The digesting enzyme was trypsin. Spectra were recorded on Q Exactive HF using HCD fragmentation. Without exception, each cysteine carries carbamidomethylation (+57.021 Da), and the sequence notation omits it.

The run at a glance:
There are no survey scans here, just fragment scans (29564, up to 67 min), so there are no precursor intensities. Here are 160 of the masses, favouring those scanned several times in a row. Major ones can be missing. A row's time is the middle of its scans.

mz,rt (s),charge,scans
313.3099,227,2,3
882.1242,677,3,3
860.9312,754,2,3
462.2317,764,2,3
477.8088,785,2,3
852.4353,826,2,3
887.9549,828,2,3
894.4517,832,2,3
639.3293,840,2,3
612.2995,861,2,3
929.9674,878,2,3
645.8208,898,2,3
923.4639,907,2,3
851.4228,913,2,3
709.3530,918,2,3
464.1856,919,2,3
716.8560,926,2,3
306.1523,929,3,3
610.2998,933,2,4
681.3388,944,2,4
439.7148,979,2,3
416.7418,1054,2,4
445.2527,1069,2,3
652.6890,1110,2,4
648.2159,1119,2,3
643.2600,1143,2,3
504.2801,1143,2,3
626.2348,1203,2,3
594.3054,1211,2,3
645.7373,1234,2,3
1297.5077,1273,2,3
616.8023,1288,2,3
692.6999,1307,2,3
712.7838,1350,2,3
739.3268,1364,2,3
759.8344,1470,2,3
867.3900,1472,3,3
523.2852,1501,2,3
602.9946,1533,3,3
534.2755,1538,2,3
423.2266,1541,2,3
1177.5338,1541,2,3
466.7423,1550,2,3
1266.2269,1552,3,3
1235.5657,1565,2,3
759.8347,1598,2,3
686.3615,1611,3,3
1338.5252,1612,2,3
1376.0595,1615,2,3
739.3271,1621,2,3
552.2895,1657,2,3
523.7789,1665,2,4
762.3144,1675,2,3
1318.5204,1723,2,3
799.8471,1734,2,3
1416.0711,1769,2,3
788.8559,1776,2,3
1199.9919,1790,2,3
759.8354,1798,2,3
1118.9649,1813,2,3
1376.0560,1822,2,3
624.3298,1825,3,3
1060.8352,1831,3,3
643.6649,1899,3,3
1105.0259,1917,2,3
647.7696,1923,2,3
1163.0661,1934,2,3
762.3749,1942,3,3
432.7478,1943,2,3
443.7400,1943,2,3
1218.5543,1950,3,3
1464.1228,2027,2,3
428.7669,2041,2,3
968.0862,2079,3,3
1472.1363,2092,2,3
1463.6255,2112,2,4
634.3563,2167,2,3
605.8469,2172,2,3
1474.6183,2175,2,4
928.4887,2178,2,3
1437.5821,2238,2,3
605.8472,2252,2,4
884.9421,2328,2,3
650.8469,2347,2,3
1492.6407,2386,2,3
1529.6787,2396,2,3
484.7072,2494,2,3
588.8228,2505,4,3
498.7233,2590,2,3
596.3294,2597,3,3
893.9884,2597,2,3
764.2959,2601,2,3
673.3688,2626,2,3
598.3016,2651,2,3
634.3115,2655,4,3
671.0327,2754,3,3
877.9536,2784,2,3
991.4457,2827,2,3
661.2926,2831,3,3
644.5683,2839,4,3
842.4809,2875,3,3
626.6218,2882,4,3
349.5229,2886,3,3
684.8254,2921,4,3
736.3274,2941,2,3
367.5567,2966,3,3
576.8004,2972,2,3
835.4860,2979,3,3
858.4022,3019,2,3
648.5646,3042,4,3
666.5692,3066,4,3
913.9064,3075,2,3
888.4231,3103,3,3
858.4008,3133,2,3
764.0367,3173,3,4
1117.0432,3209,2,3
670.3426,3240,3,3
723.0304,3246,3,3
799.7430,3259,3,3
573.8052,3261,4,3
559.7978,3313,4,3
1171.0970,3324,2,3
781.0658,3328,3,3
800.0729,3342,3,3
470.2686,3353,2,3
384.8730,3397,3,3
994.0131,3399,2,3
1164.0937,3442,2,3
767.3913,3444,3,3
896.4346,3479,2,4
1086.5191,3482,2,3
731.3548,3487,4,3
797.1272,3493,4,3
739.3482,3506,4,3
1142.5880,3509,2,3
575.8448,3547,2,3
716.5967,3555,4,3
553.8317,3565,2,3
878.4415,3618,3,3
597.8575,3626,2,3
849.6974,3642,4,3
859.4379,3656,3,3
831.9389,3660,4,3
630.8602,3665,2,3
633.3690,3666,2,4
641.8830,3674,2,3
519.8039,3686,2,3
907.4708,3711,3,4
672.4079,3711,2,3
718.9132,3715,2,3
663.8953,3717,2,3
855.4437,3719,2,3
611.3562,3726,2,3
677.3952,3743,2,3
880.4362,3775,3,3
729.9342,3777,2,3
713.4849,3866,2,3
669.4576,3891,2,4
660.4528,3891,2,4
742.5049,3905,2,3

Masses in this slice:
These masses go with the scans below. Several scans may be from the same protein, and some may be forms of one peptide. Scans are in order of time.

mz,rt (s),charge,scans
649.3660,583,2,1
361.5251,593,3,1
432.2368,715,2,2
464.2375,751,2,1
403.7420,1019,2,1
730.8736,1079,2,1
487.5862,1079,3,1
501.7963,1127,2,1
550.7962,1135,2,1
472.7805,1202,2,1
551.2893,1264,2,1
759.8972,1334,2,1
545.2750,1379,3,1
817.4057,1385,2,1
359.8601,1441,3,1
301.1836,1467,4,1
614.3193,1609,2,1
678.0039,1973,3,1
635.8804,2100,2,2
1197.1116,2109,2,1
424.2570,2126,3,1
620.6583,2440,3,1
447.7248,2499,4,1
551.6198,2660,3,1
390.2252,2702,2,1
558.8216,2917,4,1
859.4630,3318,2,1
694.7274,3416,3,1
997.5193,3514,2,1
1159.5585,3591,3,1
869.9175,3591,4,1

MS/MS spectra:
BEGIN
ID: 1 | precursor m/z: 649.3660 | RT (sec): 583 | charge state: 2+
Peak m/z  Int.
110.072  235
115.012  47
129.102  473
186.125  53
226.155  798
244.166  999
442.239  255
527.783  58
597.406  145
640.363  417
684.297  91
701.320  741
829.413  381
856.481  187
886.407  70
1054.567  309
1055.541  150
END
Potential peptides:
  RVADGSDKPKPK: very likely
Fragment ions:
mz,ion
244.166,y2+
597.406,y5+
856.481,y8+
442.239,b4+
701.320,b7+
829.413,b8+
1054.567,b10+
527.783,b10++
129.102,y1-H2O+
226.155,y2-H2O+
684.297,b7-NH3+
640.363,prec-H2O++

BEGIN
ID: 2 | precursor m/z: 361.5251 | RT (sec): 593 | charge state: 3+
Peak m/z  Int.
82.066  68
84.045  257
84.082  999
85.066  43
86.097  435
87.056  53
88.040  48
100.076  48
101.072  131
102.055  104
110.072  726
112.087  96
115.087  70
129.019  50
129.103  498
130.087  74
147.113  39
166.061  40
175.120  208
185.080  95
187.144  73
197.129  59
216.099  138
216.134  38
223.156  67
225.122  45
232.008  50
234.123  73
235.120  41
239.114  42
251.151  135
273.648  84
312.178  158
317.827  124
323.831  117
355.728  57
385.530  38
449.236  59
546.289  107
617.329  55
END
Potential peptides:
  LHTNAPHHR: near certain
Fragment ions:
mz,ion
175.120,y1+
312.178,y2+
449.236,y3+
225.122,y3++
546.289,y4+
273.648,y4++
617.329,y5+
323.831,y8+++
251.151,b2+
223.156,a2+
86.097,immonium L/I
87.056,immonium N
110.072,immonium H
112.087,immonium R-NH3

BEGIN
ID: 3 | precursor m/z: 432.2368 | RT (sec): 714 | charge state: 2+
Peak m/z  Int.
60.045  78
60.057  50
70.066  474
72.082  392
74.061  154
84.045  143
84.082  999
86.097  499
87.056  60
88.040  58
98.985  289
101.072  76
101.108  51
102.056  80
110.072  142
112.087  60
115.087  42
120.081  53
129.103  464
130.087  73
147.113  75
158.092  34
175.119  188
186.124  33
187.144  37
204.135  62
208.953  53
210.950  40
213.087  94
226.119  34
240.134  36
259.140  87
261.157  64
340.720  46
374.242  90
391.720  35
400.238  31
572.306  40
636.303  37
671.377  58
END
Potential peptides:
  KVM[+15.9949]DLGGK: near certain
Fragment ions:
mz,ion
147.113,y1+
204.135,y2+
261.157,y3+
374.242,y4+
636.303,y6+
129.103,y1-H2O+
130.087,y1-NH3+
186.124,y2-H2O+
572.306,y6-CH4SO+
671.377,y7-CH4SO+
101.108,a1+
400.238,prec-CH4SO++
72.082,immonium V
84.082,immonium K-NH3
86.097,immonium L/I
88.040,immonium D

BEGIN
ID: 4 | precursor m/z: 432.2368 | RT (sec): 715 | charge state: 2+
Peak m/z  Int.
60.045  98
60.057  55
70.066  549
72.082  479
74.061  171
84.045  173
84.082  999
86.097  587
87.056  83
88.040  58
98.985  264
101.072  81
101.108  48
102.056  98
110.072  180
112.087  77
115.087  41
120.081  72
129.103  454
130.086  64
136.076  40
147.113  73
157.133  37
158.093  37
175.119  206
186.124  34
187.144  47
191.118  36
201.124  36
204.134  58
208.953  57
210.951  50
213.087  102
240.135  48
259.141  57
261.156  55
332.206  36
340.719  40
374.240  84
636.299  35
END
Same precursor as scan 3 and at about the same time. Recurring here: that scan's y1+, y2+, y3+, y4+ and y6+.
Potential peptides:
  KVM[+15.9949]DLGGK: near certain
Fragment ions:
mz,ion
147.113,y1+
204.134,y2+
261.156,y3+
374.240,y4+
636.299,y6+
129.103,y1-H2O+
130.086,y1-NH3+
186.124,y2-H2O+
101.108,a1+
72.082,immonium V
84.082,immonium K-NH3
86.097,immonium L/I
88.040,immonium D

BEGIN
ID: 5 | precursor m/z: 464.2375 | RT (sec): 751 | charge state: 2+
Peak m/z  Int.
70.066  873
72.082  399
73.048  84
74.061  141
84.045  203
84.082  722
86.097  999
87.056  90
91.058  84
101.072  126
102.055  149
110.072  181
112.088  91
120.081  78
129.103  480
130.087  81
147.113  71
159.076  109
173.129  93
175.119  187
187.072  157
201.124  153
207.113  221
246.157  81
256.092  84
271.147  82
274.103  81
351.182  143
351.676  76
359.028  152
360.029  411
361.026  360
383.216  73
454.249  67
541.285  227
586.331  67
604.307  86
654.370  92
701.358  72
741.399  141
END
Potential peptides:
  GESLSAHAR: near certain
Fragment ions:
mz,ion
175.119,y1+
246.157,y2+
383.216,y3+
454.249,y4+
541.285,y5+
271.147,y5++
654.370,y6+
741.399,y7+
187.072,b2+
274.103,b3+
256.092,b3-H2O+
159.076,a2+
84.045,immonium E-H2O
86.097,immonium L/I
102.055,immonium E
110.072,immonium H
112.088,immonium R-NH3

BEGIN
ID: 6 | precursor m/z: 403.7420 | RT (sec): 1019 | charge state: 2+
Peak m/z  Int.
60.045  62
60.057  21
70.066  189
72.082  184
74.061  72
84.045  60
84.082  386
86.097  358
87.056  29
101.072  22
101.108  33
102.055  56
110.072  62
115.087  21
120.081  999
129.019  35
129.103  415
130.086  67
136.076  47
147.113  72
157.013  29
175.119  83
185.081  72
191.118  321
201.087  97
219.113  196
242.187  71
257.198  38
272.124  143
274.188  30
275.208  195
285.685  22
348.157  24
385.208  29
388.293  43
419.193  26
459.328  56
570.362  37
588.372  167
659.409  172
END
Potential peptides:
  FAEAIKK: near certain
Fragment ions:
mz,ion
147.113,y1+
275.208,y2+
388.293,y3+
459.328,y4+
588.372,y5+
659.409,y6+
219.113,b2+
348.157,b3+
419.193,b4+
129.103,y1-H2O+
130.086,y1-NH3+
257.198,y2-H2O+
570.362,y5-H2O+
285.685,y5-H2O++
191.118,a2+
201.087,internal AE
242.187,internal IK
272.124,internal AEA
385.208,internal AEAI
84.045,immonium E-H2O
84.082,immonium K-NH3
86.097,immonium L/I
101.108,immonium K
102.055,immonium E
120.081,immonium F

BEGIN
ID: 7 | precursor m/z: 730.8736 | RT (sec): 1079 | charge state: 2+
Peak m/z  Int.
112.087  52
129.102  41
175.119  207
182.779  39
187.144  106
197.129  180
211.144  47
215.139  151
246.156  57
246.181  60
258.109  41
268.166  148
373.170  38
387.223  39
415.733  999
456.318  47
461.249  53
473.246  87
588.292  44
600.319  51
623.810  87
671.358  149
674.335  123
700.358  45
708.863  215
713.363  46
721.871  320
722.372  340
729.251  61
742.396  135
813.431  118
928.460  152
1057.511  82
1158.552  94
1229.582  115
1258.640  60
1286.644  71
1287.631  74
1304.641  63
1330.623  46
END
Potential peptides:
  LTATEDAAARSQAR: near certain
Fragment ions:
mz,ion
175.119,y1+
246.156,y2+
461.249,y4+
415.733,y8++
473.246,y9++
588.292,y11++
623.810,y12++
674.335,y13++
215.139,b2+
387.223,b4+
1286.644,b13+
600.319,y5-NH3+
671.358,y6-NH3+
742.396,y7-NH3+
813.431,y8-NH3+
928.460,y9-NH3+
1057.511,y10-NH3+
1158.552,y11-NH3+
1229.582,y12-NH3+
197.129,b2-H2O+
268.166,b3-H2O+
187.144,a2+
1258.640,a13+
721.871,prec-H2O++
258.109,internal DAA
112.087,immonium R-NH3
722.372,prec-H2O++ isotope

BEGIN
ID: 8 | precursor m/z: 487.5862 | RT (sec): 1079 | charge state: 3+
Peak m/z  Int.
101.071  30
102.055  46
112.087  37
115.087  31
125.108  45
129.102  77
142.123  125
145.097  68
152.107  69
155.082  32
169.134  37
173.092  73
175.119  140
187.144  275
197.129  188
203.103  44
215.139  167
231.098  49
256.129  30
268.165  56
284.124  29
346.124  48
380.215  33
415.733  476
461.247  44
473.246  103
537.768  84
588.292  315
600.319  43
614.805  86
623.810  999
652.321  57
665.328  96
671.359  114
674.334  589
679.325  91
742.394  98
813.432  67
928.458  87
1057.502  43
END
The same neutral mass as scan 7, in a different charge state and at about the same time. The peaks in common include scan 7's b2+, y1+, y4+, y8++, y9++, y11++, y12++ and y13++.
Potential peptides:
  LTATEDAAARSQAR: near certain
Fragment ions:
mz,ion
175.119,y1+
461.247,y4+
380.215,y7++
415.733,y8++
473.246,y9++
537.768,y10++
588.292,y11++
623.810,y12++
674.334,y13++
215.139,b2+
600.319,y5-NH3+
671.359,y6-NH3+
742.394,y7-NH3+
813.432,y8-NH3+
928.458,y9-NH3+
1057.502,y10-NH3+
614.805,y12-H2O++
665.328,y13-H2O++
197.129,b2-H2O+
268.165,b3-H2O+
187.144,a2+
145.097,internal TA-CO
155.082,internal TA-H2O
173.092,internal TA
203.103,internal TE-CO
231.098,internal TE
346.124,internal TED
101.071,immonium Q
102.055,immonium E
112.087,immonium R-NH3

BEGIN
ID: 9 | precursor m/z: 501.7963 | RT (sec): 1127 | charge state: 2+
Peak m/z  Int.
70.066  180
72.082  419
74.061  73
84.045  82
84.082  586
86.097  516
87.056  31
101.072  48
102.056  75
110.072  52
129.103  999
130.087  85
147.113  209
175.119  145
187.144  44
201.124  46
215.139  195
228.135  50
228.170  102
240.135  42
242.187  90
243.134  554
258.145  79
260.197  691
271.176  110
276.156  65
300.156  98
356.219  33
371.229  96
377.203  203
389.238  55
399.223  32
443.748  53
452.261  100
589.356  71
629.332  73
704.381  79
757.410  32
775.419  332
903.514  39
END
Potential peptides:
  VKADLVTEK: near certain
Fragment ions:
mz,ion
147.113,y1+
276.156,y2+
377.203,y3+
589.356,y5+
704.381,y6+
775.419,y7+
903.514,y8+
452.261,y8++
228.170,b2+
129.103,y1-H2O+
130.087,y1-NH3+
258.145,y2-H2O+
757.410,y7-H2O+
443.748,y8-NH3++
300.156,internal ADL
399.223,internal ADLV
72.082,immonium V
74.061,immonium T
84.045,immonium E-H2O
84.082,immonium K-NH3
86.097,immonium L/I
102.056,immonium E

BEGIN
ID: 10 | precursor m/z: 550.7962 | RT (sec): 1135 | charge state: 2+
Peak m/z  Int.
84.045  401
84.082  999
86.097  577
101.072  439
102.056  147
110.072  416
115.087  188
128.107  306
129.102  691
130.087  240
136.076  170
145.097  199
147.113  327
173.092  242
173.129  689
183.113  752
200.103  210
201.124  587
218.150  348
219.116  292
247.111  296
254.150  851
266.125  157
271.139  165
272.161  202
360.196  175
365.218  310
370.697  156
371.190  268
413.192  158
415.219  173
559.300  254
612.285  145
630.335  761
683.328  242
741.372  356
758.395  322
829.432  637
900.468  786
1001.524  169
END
Potential peptides:
  VTAAQAGHFAK: near certain
Fragment ions:
mz,ion
147.113,y1+
218.150,y2+
365.218,y3+
559.300,y5+
630.335,y6+
758.395,y7+
829.432,y8+
415.219,y8++
900.468,y9+
1001.524,y10+
201.124,b2+
272.161,b3+
129.102,y1-H2O+
130.087,y1-NH3+
741.372,y7-NH3+
371.190,y7-NH3++
183.113,b2-H2O+
254.150,b3-H2O+
173.129,a2+
145.097,internal TA-CO
173.092,internal TA
200.103,internal AQ
266.125,internal AGH
271.139,internal AAQ
413.192,internal AGHF
84.045,immonium Q-NH3
84.082,immonium K-NH3
101.072,immonium Q
110.072,immonium H

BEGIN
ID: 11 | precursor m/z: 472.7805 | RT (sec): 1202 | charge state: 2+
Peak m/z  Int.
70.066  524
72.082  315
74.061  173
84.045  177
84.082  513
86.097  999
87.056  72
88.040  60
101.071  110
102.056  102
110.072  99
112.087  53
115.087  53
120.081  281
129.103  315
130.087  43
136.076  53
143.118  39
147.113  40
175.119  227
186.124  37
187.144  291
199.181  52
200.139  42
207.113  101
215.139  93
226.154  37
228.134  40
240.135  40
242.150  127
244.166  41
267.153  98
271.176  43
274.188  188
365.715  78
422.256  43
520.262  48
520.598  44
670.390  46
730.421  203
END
Potential peptides:
  TLGGKLAER: very likely
Fragment ions:
mz,ion
175.119,y1+
730.421,y7+
365.715,y7++
422.256,y8++
215.139,b2+
74.061,a1+
187.144,a2+
244.166,a3+
228.134,internal LGG
84.045,immonium E-H2O
84.082,immonium K-NH3
86.097,immonium L/I
102.056,immonium E
112.087,immonium R-NH3

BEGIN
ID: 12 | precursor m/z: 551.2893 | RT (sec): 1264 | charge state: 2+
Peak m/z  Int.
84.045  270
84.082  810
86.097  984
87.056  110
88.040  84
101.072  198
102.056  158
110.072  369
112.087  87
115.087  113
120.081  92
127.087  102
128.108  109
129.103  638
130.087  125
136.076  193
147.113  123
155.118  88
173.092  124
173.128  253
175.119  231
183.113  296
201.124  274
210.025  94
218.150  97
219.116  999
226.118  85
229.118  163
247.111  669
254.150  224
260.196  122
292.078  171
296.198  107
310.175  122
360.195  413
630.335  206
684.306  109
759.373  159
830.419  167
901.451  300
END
Compared with scan 10, this peptide measures about 0.99 Da heavier. The peaks in common include that scan's b2+, y1+, y2+ and y6+. Moved by the same mass: that scan's y7+ to 759.373, y8+ to 830.419, y9+ to 901.451.
Potential peptides:
  VTAAQ[+0.9840]AGHFAK: near certain
Fragment ions:
mz,ion
147.113,y1+
218.150,y2+
630.335,y6+
759.373,y7+
830.419,y8+
901.451,y9+
201.124,b2+
129.103,y1-H2O+
130.087,y1-NH3+
183.113,b2-H2O+
254.150,b3-H2O+
173.128,a2+
84.082,immonium K-NH3
110.072,immonium H
120.081,immonium F

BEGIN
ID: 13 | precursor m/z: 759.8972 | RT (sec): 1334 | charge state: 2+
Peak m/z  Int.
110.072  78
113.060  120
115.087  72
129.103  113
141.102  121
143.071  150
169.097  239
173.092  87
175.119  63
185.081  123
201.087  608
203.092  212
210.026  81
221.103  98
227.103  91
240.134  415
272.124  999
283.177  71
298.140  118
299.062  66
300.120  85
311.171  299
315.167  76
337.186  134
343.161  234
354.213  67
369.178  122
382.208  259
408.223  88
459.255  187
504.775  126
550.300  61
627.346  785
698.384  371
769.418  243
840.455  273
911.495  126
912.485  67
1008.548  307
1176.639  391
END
Potential peptides:
  AEAAPAPAAAAPAPSGAK: near certain
Fragment ions:
mz,ion
459.255,y5+
627.346,y7+
698.384,y8+
769.418,y9+
840.455,y10+
911.495,y11+
1008.548,y12+
504.775,y12++
1176.639,y14+
201.087,b2+
272.124,b3+
343.161,b4+
129.103,y1-H2O+
173.092,a2+
315.167,a4+
141.102,internal AP-CO
169.097,internal AP
240.134,internal AAP
311.171,internal AAPA
337.186,internal APAP
369.178,internal EAAP
382.208,internal PAAAA
408.223,internal PAPAA

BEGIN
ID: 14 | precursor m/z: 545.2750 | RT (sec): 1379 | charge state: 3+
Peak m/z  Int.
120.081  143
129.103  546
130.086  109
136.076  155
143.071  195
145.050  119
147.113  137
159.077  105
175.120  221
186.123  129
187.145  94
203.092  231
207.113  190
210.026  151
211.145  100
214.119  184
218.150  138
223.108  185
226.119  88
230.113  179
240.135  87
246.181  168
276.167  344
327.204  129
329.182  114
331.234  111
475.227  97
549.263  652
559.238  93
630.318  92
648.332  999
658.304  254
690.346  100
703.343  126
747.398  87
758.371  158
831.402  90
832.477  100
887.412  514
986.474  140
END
Potential peptides:
  TGAVKEGDEVVGSETR: near certain
Fragment ions:
mz,ion
175.120,y1+
276.167,y2+
549.263,y5+
648.332,y6+
747.398,y7+
159.077,b2+
230.113,b3+
329.182,b4+
758.371,b8+
887.412,b9+
986.474,b10+
630.318,y6-H2O+

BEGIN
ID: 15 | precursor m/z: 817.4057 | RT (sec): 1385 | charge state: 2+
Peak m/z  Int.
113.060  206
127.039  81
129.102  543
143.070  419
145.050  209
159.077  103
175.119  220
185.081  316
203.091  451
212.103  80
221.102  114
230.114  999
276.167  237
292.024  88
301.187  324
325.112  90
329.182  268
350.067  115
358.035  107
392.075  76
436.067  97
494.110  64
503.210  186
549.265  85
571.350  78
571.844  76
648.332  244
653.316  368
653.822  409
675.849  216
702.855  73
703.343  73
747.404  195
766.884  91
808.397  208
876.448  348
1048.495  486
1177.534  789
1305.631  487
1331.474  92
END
Same neutral mass as scan 14, at another charge and at about the same time. Recurring here: that scan's b2+, b3+, b4+, y1+, y2+, y5+, y6+ and y7+.
Potential peptides:
  TGAVKEGDEVVGSETR: near certain
Fragment ions:
mz,ion
175.119,y1+
276.167,y2+
549.265,y5+
648.332,y6+
747.404,y7+
876.448,y8+
1048.495,y10+
1177.534,y11+
1305.631,y12+
653.316,y12++
702.855,y13++
766.884,y15++
159.077,b2+
230.114,b3+
329.182,b4+
212.103,b3-H2O+
301.187,a4+
808.397,prec-H2O++
653.822,y12++ isotope

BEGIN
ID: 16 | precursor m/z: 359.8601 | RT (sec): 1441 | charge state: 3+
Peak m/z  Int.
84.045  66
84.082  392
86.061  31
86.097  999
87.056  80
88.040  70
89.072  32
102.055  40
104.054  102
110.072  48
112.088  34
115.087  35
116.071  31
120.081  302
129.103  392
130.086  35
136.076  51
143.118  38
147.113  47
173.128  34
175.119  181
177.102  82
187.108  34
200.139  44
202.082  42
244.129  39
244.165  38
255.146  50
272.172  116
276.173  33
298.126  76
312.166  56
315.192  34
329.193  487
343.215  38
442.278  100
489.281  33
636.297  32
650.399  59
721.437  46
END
Potential peptides:
  GFKDSTLGPR: very likely
Fragment ions:
mz,ion
175.119,y1+
272.172,y2+
329.193,y3+
442.278,y4+
636.297,b6+
255.146,y2-NH3+
312.166,y3-NH3+
177.102,a2+
244.129,internal KD
276.173,internal FK
84.082,immonium K-NH3
86.097,immonium L/I
88.040,immonium D
112.088,immonium R-NH3
120.081,immonium F

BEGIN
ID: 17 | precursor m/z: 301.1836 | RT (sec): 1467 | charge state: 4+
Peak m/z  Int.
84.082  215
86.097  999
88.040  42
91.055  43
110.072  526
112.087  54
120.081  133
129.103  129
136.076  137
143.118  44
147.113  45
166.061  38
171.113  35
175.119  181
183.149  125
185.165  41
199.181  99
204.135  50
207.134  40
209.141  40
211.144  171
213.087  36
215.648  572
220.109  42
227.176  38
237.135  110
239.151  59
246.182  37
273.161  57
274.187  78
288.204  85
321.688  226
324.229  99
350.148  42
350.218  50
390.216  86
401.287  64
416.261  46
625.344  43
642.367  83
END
Potential peptides:
  PIIVHPDVRR: near certain
Fragment ions:
mz,ion
175.119,y1+
215.648,y3++
273.161,y4++
642.367,y5+
321.688,y5++
390.216,y6++
211.144,b2+
324.229,b3+
207.134,y3-NH3++
625.344,y5-NH3+
183.149,a2+
199.181,internal II-CO
209.141,internal VH-CO
213.087,internal PD
227.176,internal II
237.135,internal VH
350.148,internal HPD
350.218,internal IVH
86.097,immonium L/I
88.040,immonium D
110.072,immonium H
112.087,immonium R-NH3

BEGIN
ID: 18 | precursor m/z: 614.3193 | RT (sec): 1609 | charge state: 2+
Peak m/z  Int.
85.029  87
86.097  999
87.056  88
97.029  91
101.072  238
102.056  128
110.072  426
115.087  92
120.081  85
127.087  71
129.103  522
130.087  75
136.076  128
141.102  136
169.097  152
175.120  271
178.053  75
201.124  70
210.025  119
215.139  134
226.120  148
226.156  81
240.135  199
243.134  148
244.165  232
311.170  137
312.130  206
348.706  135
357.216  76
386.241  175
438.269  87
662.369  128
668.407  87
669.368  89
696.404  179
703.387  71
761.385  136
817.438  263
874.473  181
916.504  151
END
Potential peptides:
  SSHVNAGGMVLR: likely
Fragment ions:
mz,ion
175.120,y1+
703.387,y7+
817.438,y8+
916.504,y9+
312.130,b3+
86.097,immonium L/I
87.056,immonium N
110.072,immonium H

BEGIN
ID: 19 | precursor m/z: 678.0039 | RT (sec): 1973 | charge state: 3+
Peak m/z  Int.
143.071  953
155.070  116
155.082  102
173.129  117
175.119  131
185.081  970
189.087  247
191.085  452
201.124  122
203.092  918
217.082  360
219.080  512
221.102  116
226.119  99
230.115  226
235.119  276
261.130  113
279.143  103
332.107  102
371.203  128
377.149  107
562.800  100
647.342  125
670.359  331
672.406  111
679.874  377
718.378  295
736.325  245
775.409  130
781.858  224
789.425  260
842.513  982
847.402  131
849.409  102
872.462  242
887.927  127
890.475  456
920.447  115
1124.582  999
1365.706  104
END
Potential peptides:
  M[+15.9949]ASLM[+15.9949]TQIPHTAAGQTVSR: very likely
Fragment ions:
mz,ion
175.119,y1+
647.342,y6+
718.378,y7+
789.425,y8+
890.475,y9+
1124.582,y11+
562.800,y11++
1365.706,y13+
219.080,b2+
872.462,y9-H2O+
155.082,b2-CH4SO+
920.447,b18-H2O++
191.085,a2+
377.149,internal M[+15.9949]TQ

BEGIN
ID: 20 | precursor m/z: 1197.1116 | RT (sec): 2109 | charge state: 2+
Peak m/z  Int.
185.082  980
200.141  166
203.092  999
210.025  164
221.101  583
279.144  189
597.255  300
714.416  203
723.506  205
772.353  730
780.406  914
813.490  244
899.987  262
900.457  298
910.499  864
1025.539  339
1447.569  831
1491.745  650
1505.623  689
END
Potential peptides:
  AKVTDKAVSYEEAVKPAEAAQAD as its M+2 isotope: toss-up
Fragment ions:
mz,ion
772.353,y8+
900.457,y9+
200.141,b2+
714.416,b7+
813.490,b8+

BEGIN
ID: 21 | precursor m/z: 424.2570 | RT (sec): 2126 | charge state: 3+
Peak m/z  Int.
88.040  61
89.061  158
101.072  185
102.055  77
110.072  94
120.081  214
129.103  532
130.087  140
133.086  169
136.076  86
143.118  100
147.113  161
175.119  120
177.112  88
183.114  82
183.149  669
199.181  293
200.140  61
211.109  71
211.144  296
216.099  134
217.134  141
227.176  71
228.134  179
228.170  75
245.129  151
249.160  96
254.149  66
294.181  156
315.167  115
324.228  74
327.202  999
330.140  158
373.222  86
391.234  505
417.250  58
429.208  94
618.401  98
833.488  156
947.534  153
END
Potential peptides:
  PIINSQVKPFK: near certain
Fragment ions:
mz,ion
147.113,y1+
294.181,y2+
391.234,y3+
618.401,y5+
833.488,y7+
417.250,y7++
947.534,y8+
211.144,b2+
324.228,b3+
129.103,y1-H2O+
130.087,y1-NH3+
373.222,y3-H2O+
183.149,a2+
315.167,internal INS
330.140,internal NSQ
429.208,internal NSQV
101.072,immonium Q
120.081,immonium F

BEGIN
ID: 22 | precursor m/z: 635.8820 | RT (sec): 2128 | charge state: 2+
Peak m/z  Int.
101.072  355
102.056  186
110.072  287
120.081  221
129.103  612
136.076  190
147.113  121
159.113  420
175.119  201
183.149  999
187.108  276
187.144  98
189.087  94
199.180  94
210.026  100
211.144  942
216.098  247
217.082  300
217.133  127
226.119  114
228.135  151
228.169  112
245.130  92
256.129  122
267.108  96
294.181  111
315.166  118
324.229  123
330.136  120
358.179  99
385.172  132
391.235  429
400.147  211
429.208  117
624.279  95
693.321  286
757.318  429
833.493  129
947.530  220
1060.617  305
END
Same neutral mass as scan 21, at another charge and at about the same time. The peaks in common include scan 21's b2+, b3+, y1+, y2+, y3+, y7+ and y8+.
Potential peptides:
  PIINSQVKPFK: near certain
Fragment ions:
mz,ion
147.113,y1+
294.181,y2+
391.235,y3+
833.493,y7+
947.530,y8+
1060.617,y9+
211.144,b2+
324.229,b3+
129.103,y1-H2O+
183.149,a2+
315.166,internal INS
429.208,internal NSQV
101.072,immonium Q
120.081,immonium F

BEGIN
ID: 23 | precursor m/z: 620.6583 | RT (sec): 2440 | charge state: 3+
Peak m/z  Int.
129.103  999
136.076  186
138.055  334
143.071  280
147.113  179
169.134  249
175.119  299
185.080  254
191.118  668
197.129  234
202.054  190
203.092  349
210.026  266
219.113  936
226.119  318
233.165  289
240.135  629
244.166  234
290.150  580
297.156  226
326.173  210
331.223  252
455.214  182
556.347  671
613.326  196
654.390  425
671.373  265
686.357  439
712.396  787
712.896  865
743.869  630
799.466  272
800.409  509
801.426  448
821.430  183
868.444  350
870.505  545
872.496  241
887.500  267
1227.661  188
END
Potential peptides:
  FSAMPVEEVAKDPQALK: likely
  FASMPVEEVAKDPQALK: long shot
Fragment ions for the leading candidate:
mz,ion
147.113,y1+
556.347,y5+
671.373,y6+
799.466,y7+
870.505,y8+
1227.661,y11+
712.396,y13++
129.103,y1-H2O+
712.896,y13++ isotope

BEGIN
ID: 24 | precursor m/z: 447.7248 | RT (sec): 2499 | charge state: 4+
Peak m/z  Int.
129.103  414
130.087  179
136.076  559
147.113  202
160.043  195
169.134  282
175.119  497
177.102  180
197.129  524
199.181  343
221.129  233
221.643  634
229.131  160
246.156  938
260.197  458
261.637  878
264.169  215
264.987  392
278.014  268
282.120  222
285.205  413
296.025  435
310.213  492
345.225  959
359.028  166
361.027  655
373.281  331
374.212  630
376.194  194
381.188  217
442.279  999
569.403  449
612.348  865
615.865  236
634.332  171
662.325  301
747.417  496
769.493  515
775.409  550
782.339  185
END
Potential peptides:
  DGSHKEQVGFFNPVAR: very likely
Fragment ions:
mz,ion
175.119,y1+
246.156,y2+
345.225,y3+
442.279,y4+
221.643,y4++
782.339,b7+
229.131,y2-NH3+
282.120,internal GSH

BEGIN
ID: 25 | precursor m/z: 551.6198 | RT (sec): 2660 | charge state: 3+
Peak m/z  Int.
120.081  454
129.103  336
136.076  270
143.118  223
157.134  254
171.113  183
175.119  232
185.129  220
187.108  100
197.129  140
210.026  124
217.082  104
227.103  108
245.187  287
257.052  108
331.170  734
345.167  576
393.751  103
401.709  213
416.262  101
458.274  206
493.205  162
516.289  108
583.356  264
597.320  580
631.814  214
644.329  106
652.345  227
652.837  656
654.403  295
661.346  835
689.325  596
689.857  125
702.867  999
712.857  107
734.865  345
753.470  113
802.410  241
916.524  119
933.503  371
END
Potential peptides:
  ALM[+15.9949]QYDETLRGALR: near certain
Fragment ions:
mz,ion
175.119,y1+
416.262,y4+
393.751,y7++
458.274,y8++
597.320,y10++
661.346,y11++
734.865,y12++
185.129,b2+
652.345,y11-H2O++
652.837,y11-NH3++
702.867,y12-CH4SO++
157.134,a2+
136.076,immonium Y

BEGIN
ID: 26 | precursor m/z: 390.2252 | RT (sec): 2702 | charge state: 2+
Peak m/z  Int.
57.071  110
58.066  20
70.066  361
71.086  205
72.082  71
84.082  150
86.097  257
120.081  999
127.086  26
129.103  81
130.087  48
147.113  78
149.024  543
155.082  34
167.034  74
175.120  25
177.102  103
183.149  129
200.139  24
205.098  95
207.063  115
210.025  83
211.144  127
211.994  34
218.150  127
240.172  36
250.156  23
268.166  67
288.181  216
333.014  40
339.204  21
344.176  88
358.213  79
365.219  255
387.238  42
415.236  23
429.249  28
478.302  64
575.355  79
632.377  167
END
Potential peptides:
  FGPIFAK: near certain
Fragment ions:
mz,ion
147.113,y1+
218.150,y2+
365.219,y3+
478.302,y4+
575.355,y5+
288.181,y5++
632.377,y6+
205.098,b2+
415.236,b4+
129.103,y1-H2O+
130.087,y1-NH3+
200.139,y2-H2O+
177.102,a2+
387.238,a4+
127.086,internal GP-CO
155.082,internal GP
183.149,internal PI-CO
211.144,internal PI
268.166,internal GPI
358.213,internal PIF
429.249,internal PIFA
70.066,immonium P
84.082,immonium K-NH3
86.097,immonium L/I
120.081,immonium F

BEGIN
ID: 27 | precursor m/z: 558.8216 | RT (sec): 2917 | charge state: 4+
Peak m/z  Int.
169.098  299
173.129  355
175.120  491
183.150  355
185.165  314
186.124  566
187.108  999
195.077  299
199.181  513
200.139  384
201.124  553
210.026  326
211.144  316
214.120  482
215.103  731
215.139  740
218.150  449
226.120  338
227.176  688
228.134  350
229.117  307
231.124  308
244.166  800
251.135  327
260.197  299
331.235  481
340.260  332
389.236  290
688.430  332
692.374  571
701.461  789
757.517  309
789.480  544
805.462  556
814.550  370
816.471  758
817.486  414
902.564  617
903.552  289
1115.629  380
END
Potential peptides:
  IKHPSEIVNVGDEIDVKVLK: very likely
Fragment ions:
mz,ion
260.197,y2+
701.461,y6+
814.550,y7+
1115.629,y10+
692.374,b6+
805.462,b7+

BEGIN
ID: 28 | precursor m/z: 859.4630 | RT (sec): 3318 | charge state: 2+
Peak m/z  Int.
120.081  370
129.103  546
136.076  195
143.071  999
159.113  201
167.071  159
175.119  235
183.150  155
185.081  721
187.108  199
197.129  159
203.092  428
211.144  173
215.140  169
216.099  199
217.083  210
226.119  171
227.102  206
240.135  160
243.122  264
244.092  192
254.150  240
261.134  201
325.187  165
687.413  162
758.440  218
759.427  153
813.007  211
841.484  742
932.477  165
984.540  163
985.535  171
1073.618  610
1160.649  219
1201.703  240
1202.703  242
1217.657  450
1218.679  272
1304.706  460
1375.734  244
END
Potential peptides:
  GLTAASGSPAFATLVAQR: very likely
Fragment ions:
mz,ion
175.119,y1+
687.413,y6+
758.440,y7+
1073.618,y10+
1160.649,y11+
1217.657,y12+
1304.706,y13+
1375.734,y14+
254.150,b3-H2O+
325.187,b4-H2O+
216.099,internal ASG
120.081,immonium F

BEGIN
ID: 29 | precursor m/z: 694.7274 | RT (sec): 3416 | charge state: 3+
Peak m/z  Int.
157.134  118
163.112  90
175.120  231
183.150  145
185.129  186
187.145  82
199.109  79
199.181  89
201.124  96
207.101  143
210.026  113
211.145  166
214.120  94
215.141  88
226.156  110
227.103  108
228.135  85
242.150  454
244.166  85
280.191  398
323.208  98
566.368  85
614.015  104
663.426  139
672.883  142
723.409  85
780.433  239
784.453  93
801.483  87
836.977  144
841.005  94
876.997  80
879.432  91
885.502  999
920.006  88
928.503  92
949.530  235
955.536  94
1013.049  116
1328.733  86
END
Potential peptides:
  ALGAPLNTPVVRDDIYVLR: near certain
Fragment ions:
mz,ion
175.120,y1+
663.426,y5+
672.883,y11++
723.409,y12++
780.433,y13++
836.977,y14++
885.502,y15++
949.530,y17++
185.129,b2+
242.150,b3+
157.134,a2+
183.150,internal PL-CO
199.109,internal TP
211.145,internal PL
228.135,internal LN

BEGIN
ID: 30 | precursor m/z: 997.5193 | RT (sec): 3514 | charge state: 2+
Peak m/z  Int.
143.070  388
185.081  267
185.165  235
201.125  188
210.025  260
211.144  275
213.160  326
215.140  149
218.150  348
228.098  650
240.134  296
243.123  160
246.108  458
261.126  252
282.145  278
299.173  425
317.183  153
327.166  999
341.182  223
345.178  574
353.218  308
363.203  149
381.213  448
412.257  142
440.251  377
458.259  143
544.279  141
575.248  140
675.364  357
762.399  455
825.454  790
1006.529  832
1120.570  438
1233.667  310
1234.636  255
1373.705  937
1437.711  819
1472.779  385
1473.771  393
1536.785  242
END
Potential peptides:
  SGTVLVGM[+15.9949]LNPFSNETIAK: near certain
Fragment ions:
mz,ion
218.150,y2+
675.364,y6+
762.399,y7+
1006.529,y9+
1120.570,y10+
1233.667,y11+
1437.711,y13+
1536.785,y14+
246.108,b3+
345.178,b4+
458.259,b5+
201.125,y2-NH3+
1373.705,y13-CH4SO+
1472.779,y14-CH4SO+
228.098,b3-H2O+
327.166,b4-H2O+
440.251,b5-H2O+
317.183,a4+
185.165,internal VL-CO
213.160,internal VL
215.140,internal TI
261.126,internal M[+15.9949]L
575.248,internal PFSNE
1473.771,y14-CH4SO+ isotope

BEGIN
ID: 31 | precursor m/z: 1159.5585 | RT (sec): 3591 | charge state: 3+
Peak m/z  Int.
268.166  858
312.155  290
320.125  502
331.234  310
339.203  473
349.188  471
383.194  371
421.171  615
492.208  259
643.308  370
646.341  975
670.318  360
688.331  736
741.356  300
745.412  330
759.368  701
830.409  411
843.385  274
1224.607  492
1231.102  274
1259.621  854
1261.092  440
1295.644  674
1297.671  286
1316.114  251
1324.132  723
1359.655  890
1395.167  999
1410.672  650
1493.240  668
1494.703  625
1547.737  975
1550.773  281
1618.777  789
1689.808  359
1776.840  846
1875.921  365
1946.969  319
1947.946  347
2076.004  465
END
Potential peptides: no reliable match

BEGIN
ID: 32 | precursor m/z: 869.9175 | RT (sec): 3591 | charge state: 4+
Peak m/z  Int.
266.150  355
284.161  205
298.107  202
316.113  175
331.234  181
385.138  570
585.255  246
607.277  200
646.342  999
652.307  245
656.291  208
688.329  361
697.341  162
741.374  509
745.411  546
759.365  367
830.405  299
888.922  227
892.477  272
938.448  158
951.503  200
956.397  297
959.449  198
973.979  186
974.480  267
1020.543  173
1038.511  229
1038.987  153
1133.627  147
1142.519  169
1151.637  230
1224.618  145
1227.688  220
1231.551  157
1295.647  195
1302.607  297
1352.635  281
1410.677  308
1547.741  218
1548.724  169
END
Potential peptides:
  ATGFDPVAAEGGSAAVEAVAAAH[+15.9949]DAGTSSFVGEELAK: long shot
Fragment ions:
mz,ion
331.234,y3+
646.342,y6+
745.411,y7+
892.477,y8+
1224.618,y12+
1295.647,y13+
1410.677,y14+
888.922,y18++
938.448,y19++
973.979,y20++
1038.511,y21++
688.329,b7+
759.365,b8+
830.405,b9+
959.449,b10+
1231.551,b14+
1302.607,b15+
1142.519,b13-H2O+
316.113,internal GEE
974.480,y20++ isotope

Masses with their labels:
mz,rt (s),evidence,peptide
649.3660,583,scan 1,RVADGSDKPKPK
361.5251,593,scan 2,LHTNAPHHR
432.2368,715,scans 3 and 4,KVM[+15.9949]DLGGK
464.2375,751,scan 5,GESLSAHAR
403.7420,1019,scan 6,FAEAIKK
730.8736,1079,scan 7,LTATEDAAARSQAR
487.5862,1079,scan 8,LTATEDAAARSQAR
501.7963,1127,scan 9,VKADLVTEK
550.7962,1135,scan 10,VTAAQAGHFAK
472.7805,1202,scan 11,TLGGKLAER
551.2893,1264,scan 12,VTAAQ[+0.9840]AGHFAK
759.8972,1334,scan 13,AEAAPAPAAAAPAPSGAK
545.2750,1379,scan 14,TGAVKEGDEVVGSETR
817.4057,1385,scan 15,TGAVKEGDEVVGSETR
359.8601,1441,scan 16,GFKDSTLGPR
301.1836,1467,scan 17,PIIVHPDVRR
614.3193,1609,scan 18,SSHVNAGGMVLR (uncertain)
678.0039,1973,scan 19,M[+15.9949]ASLM[+15.9949]TQIPHTAAGQTVSR
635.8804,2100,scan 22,PIINSQVKPFK
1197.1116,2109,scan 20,AKVTDKAVSYEEAVKPAEAAQAD as its M+2 isotope (uncertain)
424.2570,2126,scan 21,PIINSQVKPFK
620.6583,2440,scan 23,FSAMPVEEVAKDPQALK (uncertain)
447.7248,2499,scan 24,DGSHKEQVGFFNPVAR
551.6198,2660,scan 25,ALM[+15.9949]QYDETLRGALR
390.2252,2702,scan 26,FGPIFAK
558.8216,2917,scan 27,IKHPSEIVNVGDEIDVKVLK
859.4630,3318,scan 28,GLTAASGSPAFATLVAQR
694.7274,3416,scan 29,ALGAPLNTPVVRDDIYVLR
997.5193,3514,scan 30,SGTVLVGM[+15.9949]LNPFSNETIAK
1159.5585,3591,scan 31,unknown
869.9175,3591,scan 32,ATGFDPVAAEGGSAAVEAVAAAH[+15.9949]DAGTSSFVGEELAK (only a guess)